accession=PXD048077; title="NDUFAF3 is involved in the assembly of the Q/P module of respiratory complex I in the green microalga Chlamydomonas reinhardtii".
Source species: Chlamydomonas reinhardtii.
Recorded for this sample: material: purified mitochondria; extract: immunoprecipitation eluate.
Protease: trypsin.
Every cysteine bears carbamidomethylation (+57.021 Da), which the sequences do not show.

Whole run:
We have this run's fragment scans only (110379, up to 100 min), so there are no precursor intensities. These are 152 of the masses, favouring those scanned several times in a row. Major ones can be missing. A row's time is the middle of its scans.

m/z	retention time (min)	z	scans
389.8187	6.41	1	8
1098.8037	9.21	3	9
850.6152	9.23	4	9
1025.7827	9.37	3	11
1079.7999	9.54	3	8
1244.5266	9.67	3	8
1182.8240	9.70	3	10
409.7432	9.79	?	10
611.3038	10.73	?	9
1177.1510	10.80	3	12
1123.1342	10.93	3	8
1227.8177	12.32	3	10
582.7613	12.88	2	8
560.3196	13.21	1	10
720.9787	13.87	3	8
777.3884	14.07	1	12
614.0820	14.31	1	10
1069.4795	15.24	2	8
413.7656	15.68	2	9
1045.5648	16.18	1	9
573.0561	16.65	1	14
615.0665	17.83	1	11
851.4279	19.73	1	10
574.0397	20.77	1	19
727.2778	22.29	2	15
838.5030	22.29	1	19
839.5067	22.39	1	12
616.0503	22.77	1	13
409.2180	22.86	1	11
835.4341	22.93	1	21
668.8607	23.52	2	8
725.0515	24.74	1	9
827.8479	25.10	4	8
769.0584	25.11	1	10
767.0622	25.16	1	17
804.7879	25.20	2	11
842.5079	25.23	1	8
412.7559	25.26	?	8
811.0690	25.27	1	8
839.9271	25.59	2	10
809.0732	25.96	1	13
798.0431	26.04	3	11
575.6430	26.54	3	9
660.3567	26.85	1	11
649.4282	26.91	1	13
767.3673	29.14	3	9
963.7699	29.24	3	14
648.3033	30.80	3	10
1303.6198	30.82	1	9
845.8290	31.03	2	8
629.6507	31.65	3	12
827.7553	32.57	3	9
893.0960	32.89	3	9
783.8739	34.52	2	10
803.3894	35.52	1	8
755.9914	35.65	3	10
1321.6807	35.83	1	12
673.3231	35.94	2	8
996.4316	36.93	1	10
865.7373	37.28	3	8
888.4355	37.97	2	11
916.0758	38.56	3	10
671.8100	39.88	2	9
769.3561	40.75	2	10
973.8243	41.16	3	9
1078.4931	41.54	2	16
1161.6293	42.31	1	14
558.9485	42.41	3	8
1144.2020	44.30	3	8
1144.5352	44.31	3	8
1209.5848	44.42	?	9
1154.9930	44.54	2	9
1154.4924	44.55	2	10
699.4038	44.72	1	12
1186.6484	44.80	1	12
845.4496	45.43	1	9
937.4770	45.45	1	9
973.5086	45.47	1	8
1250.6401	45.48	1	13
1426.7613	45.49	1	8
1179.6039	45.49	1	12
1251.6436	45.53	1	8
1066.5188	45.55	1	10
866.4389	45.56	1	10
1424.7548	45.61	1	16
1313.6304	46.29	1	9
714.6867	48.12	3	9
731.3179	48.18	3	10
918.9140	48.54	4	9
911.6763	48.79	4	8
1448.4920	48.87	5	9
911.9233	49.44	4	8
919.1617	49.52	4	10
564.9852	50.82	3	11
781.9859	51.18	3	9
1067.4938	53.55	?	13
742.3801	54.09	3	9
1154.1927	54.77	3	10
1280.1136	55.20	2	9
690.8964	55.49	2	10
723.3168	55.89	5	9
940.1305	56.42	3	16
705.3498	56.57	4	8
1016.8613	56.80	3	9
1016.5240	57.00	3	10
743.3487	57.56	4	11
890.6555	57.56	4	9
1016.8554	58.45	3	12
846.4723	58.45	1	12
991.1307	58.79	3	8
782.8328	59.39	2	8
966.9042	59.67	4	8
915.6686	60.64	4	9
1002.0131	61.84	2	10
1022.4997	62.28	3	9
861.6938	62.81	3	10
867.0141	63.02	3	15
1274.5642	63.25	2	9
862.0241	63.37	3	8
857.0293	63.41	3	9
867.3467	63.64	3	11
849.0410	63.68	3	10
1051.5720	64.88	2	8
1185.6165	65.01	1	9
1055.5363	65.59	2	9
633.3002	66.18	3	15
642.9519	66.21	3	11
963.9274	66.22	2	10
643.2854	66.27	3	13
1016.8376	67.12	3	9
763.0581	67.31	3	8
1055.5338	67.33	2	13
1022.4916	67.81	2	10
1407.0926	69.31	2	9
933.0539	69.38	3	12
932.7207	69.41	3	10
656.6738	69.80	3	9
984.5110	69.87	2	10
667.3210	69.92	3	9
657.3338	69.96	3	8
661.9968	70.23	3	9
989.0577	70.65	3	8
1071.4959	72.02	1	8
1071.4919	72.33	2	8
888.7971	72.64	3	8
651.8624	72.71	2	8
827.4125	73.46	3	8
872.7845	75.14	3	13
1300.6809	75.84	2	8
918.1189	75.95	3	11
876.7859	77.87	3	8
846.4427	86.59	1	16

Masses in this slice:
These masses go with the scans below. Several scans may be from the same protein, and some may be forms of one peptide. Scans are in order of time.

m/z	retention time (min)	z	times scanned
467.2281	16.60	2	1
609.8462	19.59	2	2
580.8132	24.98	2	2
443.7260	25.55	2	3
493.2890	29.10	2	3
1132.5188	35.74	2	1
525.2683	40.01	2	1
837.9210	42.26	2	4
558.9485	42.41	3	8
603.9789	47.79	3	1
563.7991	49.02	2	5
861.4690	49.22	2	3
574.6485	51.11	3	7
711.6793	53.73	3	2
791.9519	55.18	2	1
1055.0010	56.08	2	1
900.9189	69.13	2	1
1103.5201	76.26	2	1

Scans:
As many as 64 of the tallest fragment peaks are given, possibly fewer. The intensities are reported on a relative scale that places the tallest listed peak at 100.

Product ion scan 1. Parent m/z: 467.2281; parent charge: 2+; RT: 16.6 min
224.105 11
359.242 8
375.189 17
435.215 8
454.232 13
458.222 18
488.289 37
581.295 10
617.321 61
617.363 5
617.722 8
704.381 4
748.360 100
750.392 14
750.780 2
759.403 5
Possible peptides:
* ANMEELAR | near certain
From: methylmalonate-semialdehyde dehydrogenase (CoA acylating) (CHLRE_16g675650v5, A8J3L9)
Identified fragments: y3 at 359.242, y4 at 488.289, y5 at 617.321, y6 at 748.360, prec-H2O^2+ at 458.222

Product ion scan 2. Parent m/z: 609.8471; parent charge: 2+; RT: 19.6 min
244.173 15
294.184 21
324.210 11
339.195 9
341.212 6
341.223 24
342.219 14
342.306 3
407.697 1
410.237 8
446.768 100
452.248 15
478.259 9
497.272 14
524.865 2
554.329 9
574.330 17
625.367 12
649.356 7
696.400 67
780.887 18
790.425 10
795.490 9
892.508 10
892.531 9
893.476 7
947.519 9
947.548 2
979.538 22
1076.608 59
Possible peptides:
* AAPSPVAAAAAPPK | near certain
From: methylmalonate-semialdehyde dehydrogenase (CoA acylating) (CHLRE_16g675650v5, A8J3L9)
Identified fragments: y3 at 341.223, y6 at 554.329, y7 at 625.367, y8 at 696.400, y10 at 892.531, y10^2+ at 446.768, y11 at 979.538, y12 at 1076.608, y13^2+ at 574.330, int PVAAA at 410.237, int PSPVA at 452.248

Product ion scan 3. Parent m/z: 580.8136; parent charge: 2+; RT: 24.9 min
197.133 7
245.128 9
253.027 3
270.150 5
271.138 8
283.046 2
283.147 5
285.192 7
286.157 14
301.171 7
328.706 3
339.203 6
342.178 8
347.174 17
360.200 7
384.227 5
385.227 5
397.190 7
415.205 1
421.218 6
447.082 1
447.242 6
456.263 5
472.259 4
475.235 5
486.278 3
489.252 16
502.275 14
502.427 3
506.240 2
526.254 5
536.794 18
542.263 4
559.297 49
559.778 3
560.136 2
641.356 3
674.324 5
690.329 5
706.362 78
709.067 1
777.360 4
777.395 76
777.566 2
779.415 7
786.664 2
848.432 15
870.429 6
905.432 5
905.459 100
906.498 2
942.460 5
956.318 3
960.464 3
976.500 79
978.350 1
Possible peptides:
* ALAGAAFGAAGQR | near certain
From: methylmalonate-semialdehyde dehydrogenase (CoA acylating) (CHLRE_16g675650v5, A8J3L9)
Identified fragments: y3 at 360.200, y5 at 502.275, y6 at 559.297, y7 at 706.362, y8 at 777.395, y9 at 848.432, y10 at 905.459, y11 at 976.500, b5 at 384.227, y6-NH3 at 542.263, int GAAF at 347.174

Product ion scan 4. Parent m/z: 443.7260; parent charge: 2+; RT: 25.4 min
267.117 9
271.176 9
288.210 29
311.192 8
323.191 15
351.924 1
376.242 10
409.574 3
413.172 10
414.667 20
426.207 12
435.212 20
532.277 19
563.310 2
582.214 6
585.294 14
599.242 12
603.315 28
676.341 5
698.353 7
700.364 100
Possible peptides:
* WPAEDIR | near certain
From: methylmalonate-semialdehyde dehydrogenase (CoA acylating) (CHLRE_16g675650v5, A8J3L9)
Identified fragments: y4 at 532.277, y5 at 603.315, y6 at 700.364, b5 at 599.242, y2-NH3 at 271.176, y5-H2O at 585.294, prec-NH3^2+ at 435.212

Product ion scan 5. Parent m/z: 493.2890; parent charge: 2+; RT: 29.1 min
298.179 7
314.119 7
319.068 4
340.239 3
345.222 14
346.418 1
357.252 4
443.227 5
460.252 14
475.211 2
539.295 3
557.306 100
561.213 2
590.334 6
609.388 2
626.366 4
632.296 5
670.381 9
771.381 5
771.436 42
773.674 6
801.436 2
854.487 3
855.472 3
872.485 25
Possible peptides:
* ITTLPN[Deamidated]GLR | near certain
From: mitochondrial processing peptidase (CHLRE_12g523850v5, A8J5P7)
Identified fragments: y3 at 345.222, y4 at 460.252, y5 at 557.306, y6 at 670.381, y7 at 771.436, y8 at 872.485, y4-NH3 at 443.227, b3-H2O at 298.179

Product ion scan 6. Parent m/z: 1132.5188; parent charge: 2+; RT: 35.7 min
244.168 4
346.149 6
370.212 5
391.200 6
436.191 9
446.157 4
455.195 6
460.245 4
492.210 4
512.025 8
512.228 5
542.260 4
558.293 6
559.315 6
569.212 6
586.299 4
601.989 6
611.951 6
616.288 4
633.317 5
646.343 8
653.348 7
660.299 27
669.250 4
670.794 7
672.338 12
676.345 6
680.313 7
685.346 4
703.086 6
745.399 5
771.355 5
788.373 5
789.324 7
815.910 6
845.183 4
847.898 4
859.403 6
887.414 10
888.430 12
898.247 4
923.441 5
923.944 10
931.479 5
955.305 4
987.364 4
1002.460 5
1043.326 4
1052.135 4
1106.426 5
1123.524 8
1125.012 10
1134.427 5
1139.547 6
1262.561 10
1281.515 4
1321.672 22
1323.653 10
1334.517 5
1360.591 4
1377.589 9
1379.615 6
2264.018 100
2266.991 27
Possible peptides:
* MATDQLQVDEDSGEVSVSEPK | near certain
From: Flagellar radial spoke protein 5 (RSP5, Q27YU7)
Identified fragments: y2 at 244.168, y4 at 460.245, y5 at 559.315, y6 at 646.343, y7 at 745.399, y9 at 931.479, y12 at 1262.561, y13 at 1377.589, y16^2+ at 859.403, y17^2+ at 923.441, b6 at 660.299, b7 at 788.373, b8 at 887.414, b9 at 1002.460, y13-NH3 at 1360.591, prec-H2O^2+ at 1123.524, prec at 2264.018, int QLQ at 370.212, y17^2+ isotope at 923.944

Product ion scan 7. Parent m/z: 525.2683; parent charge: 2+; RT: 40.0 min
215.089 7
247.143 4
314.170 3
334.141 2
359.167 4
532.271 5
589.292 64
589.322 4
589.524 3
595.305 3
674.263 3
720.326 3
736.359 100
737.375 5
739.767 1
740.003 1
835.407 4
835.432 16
Possible peptides:
* DVVFGEIDR | near certain
From: NADH dehydrogenase subunit 7 (CHLRE_09g405850v5, Q6V9A8)
Identified fragments: y4 at 532.271, y5 at 589.292, y6 at 736.359, y7 at 835.432, b3 at 314.170, int VF at 247.143, int FGE at 334.141

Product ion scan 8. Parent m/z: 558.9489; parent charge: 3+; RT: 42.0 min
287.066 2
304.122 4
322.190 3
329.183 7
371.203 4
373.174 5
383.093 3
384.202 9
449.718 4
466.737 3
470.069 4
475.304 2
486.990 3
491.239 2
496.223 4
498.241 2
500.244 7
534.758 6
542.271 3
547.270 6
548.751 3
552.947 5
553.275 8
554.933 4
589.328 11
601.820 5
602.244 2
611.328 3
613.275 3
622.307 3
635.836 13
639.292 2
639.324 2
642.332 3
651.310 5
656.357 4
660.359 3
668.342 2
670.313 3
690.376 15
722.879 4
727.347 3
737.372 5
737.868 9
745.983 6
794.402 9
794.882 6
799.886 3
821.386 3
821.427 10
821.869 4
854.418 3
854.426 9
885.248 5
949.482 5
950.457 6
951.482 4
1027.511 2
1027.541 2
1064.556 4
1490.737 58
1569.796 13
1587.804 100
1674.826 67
Possible peptides:
* SPGYAHLQMTDVISR | near certain
From: NADH dehydrogenase subunit 7 (CHLRE_09g405850v5, Q6V9A8)
Identified fragments: y5 at 589.328, y6 at 690.376, y7 at 821.427, y8 at 949.482, y11^2+ at 635.836, y13 at 1490.737, y14 at 1587.804, y14^2+ at 794.402, b6 at 613.275, b8 at 854.418, y8-NH3^2+ at 466.737, y13-NH3^2+ at 737.372, y14-H2O at 1569.796, b10-H2O^2+ at 534.758, prec-H2O^3+ at 552.947, prec-NH3^3+ at 553.275, prec at 1674.826, int AHL at 322.190, int PGYAHL at 639.324

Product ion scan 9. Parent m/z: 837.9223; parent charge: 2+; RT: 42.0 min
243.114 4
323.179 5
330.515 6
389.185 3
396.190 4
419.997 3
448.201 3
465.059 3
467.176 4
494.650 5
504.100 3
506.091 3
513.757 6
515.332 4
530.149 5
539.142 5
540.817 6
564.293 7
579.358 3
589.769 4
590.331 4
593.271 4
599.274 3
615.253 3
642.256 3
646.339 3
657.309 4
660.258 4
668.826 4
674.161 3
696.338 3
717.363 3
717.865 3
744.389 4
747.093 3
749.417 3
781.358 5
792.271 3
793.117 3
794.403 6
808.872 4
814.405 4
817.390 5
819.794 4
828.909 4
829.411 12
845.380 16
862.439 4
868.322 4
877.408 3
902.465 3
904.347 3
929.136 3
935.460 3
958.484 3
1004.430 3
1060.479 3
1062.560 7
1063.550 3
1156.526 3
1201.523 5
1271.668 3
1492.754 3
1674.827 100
Possible peptides:
* SPGYAHLQMTDVISR | very likely
From: NADH dehydrogenase subunit 7 (CHLRE_09g405850v5, Q6V9A8)
Identified fragments: y9 at 1062.560, y12^2+ at 717.363, y14^2+ at 794.403, b11 at 1201.523, prec-H2O^2+ at 828.909, prec-NH3^2+ at 829.411, prec at 1674.827, y12^2+ isotope at 717.865

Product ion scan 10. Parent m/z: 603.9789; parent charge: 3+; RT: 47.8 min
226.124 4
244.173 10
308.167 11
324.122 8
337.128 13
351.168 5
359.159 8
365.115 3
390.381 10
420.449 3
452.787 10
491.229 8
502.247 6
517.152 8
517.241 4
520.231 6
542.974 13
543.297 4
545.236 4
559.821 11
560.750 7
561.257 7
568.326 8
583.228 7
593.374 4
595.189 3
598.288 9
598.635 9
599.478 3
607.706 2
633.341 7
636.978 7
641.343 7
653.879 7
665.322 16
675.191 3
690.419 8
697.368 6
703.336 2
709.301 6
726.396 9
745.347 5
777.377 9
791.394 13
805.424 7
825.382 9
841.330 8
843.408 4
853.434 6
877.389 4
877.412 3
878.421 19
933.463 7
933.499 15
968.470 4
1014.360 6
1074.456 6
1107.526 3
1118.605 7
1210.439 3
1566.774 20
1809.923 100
Possible peptides:
* DKDWFGKQDPYAVLK | near certain
From: C2 domain-containing protein (CHLRE_02g110350v5, A0A2K3E2Y6)
Identified fragments: y5 at 593.374, y6 at 690.419, y8 at 933.499, y10 at 1118.605, y10^2+ at 559.821, y11^2+ at 633.341, y12^2+ at 726.396, y13 at 1566.774, b3 at 359.159, b4 at 545.236, b7 at 877.412, b9^2+ at 560.750, a4 at 517.241, prec at 1809.923, b9^2+ isotope at 561.257

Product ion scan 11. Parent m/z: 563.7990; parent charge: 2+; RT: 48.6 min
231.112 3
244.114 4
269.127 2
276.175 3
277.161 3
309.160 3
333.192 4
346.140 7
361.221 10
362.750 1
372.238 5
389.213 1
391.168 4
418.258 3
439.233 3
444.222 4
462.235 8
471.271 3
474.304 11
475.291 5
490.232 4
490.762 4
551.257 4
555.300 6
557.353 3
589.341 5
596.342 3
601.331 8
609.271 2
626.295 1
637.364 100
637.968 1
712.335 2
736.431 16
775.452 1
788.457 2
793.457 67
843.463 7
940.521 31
Possible peptides:
* GEFGVYLVSR | near certain
From: NADH dehydrogenase subunit 7 (CHLRE_09g405850v5, Q6V9A8)
Identified fragments: y3 at 361.221, y4 at 474.304, y5 at 637.364, y6 at 736.431, y7 at 793.457, y8 at 940.521, b4 at 391.168, b5 at 490.232, y7-H2O at 775.452, a5 at 462.235, int VYLV at 475.291

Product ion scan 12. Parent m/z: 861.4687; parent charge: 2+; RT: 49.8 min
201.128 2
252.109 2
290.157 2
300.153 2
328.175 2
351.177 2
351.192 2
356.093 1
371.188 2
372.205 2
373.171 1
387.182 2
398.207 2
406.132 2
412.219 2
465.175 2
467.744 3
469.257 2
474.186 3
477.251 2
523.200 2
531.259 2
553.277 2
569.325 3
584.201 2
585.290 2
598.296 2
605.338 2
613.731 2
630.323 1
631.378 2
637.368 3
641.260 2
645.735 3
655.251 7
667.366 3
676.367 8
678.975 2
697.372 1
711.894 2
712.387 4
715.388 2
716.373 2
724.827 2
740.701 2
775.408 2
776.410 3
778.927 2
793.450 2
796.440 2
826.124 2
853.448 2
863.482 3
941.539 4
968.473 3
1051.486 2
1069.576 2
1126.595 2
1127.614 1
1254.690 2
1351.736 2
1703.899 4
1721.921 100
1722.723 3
Possible peptides:
* AVEAPKGEFGVYLVSR | very likely
From: NADH dehydrogenase subunit 7 (CHLRE_09g405850v5, Q6V9A8)
Identified fragments: y5 at 637.368, y7 at 793.450, y9 at 1069.576, y10 at 1126.595, y11 at 1254.690, y12 at 1351.736, y12^2+ at 676.367, y13^2+ at 711.894, y14^2+ at 776.410, b3 at 300.153, b4 at 371.188, y12-H2O^2+ at 667.366, b10-H2O at 968.473, prec at 1721.921

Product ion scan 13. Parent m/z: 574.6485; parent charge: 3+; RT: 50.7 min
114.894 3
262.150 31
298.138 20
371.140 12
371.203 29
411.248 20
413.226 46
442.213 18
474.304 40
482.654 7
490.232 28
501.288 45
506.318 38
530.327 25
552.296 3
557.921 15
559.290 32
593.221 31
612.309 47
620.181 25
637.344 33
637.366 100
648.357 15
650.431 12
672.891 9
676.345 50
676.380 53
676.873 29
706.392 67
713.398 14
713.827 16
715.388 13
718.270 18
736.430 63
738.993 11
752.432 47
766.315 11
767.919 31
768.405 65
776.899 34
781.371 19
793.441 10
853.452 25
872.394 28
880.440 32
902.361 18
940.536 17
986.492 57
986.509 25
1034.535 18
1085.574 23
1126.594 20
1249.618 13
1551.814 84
The same neutral mass as scan 12, in a different charge state. Recurring here: that scan's y5, y7, y10 and y12^2+.
Possible peptides:
* AVEAPKGEFGVYLVSR | near certain
From: NADH dehydrogenase subunit 7 (CHLRE_09g405850v5, Q6V9A8)
Identified fragments: y2 at 262.150, y4 at 474.304, y5 at 637.366, y6 at 736.430, y7 at 793.441, y8 at 940.536, y10 at 1126.594, y12^2+ at 676.380, y14 at 1551.814, b10 at 986.492, b11 at 1085.574, int EAP at 298.138, int PKGEF at 559.290

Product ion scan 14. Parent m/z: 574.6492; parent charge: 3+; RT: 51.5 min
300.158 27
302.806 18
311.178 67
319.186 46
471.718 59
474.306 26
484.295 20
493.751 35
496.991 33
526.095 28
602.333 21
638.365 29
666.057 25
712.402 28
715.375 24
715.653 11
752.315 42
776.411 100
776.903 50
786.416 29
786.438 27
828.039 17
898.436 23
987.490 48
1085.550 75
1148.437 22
Possible peptides:
* AVEAPKGEFGVYLVSR | very likely
From: NADH dehydrogenase subunit 7 (CHLRE_09g405850v5, Q6V9A8)
Identified fragments: y4 at 474.306, y5^2+ at 319.186, y14^2+ at 776.411, b3 at 300.158, b10^2+ at 493.751, b11 at 1085.550

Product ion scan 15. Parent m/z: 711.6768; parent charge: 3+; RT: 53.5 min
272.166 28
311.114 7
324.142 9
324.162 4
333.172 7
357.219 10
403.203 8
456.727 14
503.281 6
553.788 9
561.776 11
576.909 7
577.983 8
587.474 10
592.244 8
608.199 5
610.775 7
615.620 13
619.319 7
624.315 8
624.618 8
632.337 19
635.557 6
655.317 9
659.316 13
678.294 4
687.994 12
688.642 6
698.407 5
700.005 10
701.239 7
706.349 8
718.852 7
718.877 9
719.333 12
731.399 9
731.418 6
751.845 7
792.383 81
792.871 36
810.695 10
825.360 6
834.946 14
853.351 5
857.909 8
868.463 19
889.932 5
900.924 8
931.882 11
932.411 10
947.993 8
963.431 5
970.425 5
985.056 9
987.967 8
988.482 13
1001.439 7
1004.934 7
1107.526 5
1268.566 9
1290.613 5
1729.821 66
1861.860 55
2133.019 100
Possible peptides:
* ASLMFFQDSTHHVAESIGR | near certain
From: mitochondrial processing peptidase (CHLRE_12g523850v5, A8J5P7)
Identified fragments: y6 at 632.337, y7 at 731.399, y8 at 868.463, y10^2+ at 553.788, y13^2+ at 718.852, y14^2+ at 792.383, y16 at 1861.860, y17^2+ at 987.967, y18^3+ at 687.994, b4 at 403.203, y9-NH3 at 988.482, y12-H2O at 1290.613, prec at 2133.019

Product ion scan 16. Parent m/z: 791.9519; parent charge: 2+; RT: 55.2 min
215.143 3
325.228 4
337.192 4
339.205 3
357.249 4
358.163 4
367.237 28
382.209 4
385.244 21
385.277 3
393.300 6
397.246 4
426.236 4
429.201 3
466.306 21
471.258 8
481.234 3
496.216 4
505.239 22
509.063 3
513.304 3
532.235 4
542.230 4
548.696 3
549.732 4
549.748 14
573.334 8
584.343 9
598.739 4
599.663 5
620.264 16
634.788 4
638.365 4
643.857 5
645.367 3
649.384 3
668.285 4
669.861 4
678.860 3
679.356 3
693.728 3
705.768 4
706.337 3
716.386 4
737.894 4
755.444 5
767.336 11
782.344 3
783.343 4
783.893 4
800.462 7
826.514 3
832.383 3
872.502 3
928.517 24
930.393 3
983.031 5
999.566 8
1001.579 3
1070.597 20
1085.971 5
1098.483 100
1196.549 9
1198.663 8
Possible peptides:
* LIASGAAAGAQVLLDGR | very likely
From: methylmalonate-semialdehyde dehydrogenase (CoA acylating) (CHLRE_16g675650v5, A8J3L9)
Identified fragments: y5 at 573.334, y7 at 800.462, y9 at 928.517, y10 at 999.566, y11 at 1070.597, y13 at 1198.663, y15^2+ at 678.860, b4 at 385.244, b6 at 513.304, b7 at 584.343, y15-H2O^2+ at 669.861, b4-H2O at 367.237, a4 at 357.249, y15^2+ isotope at 679.356

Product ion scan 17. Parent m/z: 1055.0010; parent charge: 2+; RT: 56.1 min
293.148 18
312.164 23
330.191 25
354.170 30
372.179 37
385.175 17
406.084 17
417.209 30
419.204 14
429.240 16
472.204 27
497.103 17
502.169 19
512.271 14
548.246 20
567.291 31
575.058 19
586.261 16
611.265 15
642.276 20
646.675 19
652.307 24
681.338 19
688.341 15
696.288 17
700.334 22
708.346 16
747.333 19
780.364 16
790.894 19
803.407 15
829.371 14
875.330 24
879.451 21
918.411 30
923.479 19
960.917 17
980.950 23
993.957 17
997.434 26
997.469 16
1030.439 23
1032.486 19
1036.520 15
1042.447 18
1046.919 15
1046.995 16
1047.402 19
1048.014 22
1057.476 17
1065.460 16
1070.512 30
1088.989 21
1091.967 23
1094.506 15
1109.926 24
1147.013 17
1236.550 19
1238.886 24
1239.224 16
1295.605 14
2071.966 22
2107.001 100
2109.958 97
Possible peptides:
* ELEVEVENMGGQLNAYTGR | toss-up
From: mitochondrial processing peptidase (CHLRE_12g523850v5, A8J5P7), if the peptide is right
Identified fragments: y5 at 567.291, y6 at 681.338, y10 at 1036.520, b3 at 372.179, b3-H2O at 354.170

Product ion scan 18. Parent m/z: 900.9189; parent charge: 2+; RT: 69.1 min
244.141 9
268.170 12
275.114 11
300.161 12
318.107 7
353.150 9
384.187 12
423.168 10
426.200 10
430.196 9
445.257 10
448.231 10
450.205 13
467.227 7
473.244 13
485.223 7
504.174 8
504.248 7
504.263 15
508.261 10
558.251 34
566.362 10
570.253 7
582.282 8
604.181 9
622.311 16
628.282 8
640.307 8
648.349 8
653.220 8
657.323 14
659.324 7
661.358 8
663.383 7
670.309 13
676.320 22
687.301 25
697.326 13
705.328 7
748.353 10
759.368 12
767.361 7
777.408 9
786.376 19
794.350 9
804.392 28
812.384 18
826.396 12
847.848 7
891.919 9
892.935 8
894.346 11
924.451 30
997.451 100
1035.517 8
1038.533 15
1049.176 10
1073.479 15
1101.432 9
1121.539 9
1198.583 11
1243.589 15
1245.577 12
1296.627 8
Possible peptides:
* SAGDVQFVPDYNWFR | very likely
From: mitochondrial processing peptidase (CHLRE_12g523850v5, A8J5P7)
Identified fragments: y3 at 508.261, y4 at 622.311, y7 at 997.451, y9 at 1243.589, b5 at 430.196, b6 at 558.251, b7 at 705.328, b8 at 804.392, b7-H2O at 687.301, b8-H2O at 786.376, prec-H2O^2+ at 891.919

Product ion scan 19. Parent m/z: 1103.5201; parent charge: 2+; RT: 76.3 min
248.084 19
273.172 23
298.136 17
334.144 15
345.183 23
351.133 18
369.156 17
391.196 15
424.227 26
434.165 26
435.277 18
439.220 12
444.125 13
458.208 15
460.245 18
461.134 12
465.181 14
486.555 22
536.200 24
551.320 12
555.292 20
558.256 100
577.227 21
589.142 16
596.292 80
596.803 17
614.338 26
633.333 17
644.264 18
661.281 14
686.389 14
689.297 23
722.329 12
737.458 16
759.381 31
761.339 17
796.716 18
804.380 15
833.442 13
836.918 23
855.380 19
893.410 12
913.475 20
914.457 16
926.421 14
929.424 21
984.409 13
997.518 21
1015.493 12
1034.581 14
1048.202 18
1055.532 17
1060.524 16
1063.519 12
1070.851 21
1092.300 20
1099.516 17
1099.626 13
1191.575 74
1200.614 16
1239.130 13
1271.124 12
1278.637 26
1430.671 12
Possible peptides:
* [Gln->pyro-Glu]-QLFGEMPSAAPPAGFFDGVER | very likely
From: Flagellar radial spoke protein 5 (RSP5, Q27YU7)
Identified fragments: y4 at 460.245, y8 at 926.421, y11 at 1191.575, y11^2+ at 596.292, y15^2+ at 759.381, b5 at 558.256, b6 at 689.297, b8-H2O at 855.380, int FGEM at 465.181

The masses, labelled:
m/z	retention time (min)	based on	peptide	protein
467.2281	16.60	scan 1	ANMEELAR	methylmalonate-semialdehyde dehydrogenase (CoA acylating) (A8J3L9)
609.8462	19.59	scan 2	AAPSPVAAAAAPPK	methylmalonate-semialdehyde dehydrogenase (CoA acylating) (A8J3L9)
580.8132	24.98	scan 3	ALAGAAFGAAGQR	methylmalonate-semialdehyde dehydrogenase (CoA acylating) (A8J3L9)
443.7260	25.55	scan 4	WPAEDIR	methylmalonate-semialdehyde dehydrogenase (CoA acylating) (A8J3L9)
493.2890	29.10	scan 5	ITTLPN[Deamidated]GLR	mitochondrial processing peptidase (A8J5P7)
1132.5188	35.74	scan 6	MATDQLQVDEDSGEVSVSEPK	RSP5
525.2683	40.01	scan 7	DVVFGEIDR	NADH dehydrogenase subunit 7 (Q6V9A8)
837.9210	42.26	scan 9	SPGYAHLQMTDVISR	NADH dehydrogenase subunit 7 (Q6V9A8)
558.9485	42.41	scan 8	SPGYAHLQMTDVISR	NADH dehydrogenase subunit 7 (Q6V9A8)
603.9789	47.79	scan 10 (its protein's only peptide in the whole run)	DKDWFGKQDPYAVLK	C2 domain-containing protein (A0A2K3E2Y6) (rests on one peptide)
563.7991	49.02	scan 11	GEFGVYLVSR	NADH dehydrogenase subunit 7 (Q6V9A8)
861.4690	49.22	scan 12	AVEAPKGEFGVYLVSR	NADH dehydrogenase subunit 7 (Q6V9A8)
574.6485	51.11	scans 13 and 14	AVEAPKGEFGVYLVSR	NADH dehydrogenase subunit 7 (Q6V9A8)
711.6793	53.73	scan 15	ASLMFFQDSTHHVAESIGR	mitochondrial processing peptidase (A8J5P7)
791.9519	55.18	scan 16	LIASGAAAGAQVLLDGR	methylmalonate-semialdehyde dehydrogenase (CoA acylating) (A8J3L9)
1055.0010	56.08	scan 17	ELEVEVENMGGQLNAYTGR (uncertain)	mitochondrial processing peptidase (A8J5P7), if the peptide is right
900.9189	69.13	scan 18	SAGDVQFVPDYNWFR	mitochondrial processing peptidase (A8J5P7)
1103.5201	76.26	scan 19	[Gln->pyro-Glu]-QLFGEMPSAAPPAGFFDGVER	RSP5

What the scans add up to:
- Scans 1, 2, 3, 4 and 16: 5 peptides of methylmalonate-semialdehyde dehydrogenase (CoA acylating) (CHLRE_16g675650v5, A8J3L9). These scans cover residues 22-35, 110-117, 300-312, 367-383 and 513-519 of its 553 residues.
- Scans 5, 15 and 18: 3 peptides of mitochondrial processing peptidase (CHLRE_12g523850v5, A8J5P7). These scans cover residues 61-69, 412-430 and 473-487 of its 495 residues. Scan 17 may belong here too.
- Scans 6 and 19: 2 peptides of Flagellar radial spoke protein 5 (RSP5, Q27YU7). These scans cover residues 192-212 and 309-329 of its 527 residues.
- Scans 7, 8, 9, 11, 12, 13 and 14: 4 peptides of NADH dehydrogenase subunit 7 (CHLRE_09g405850v5, Q6V9A8). These scans cover residues 403-418, 430-444 and 459-467 of its 467 residues.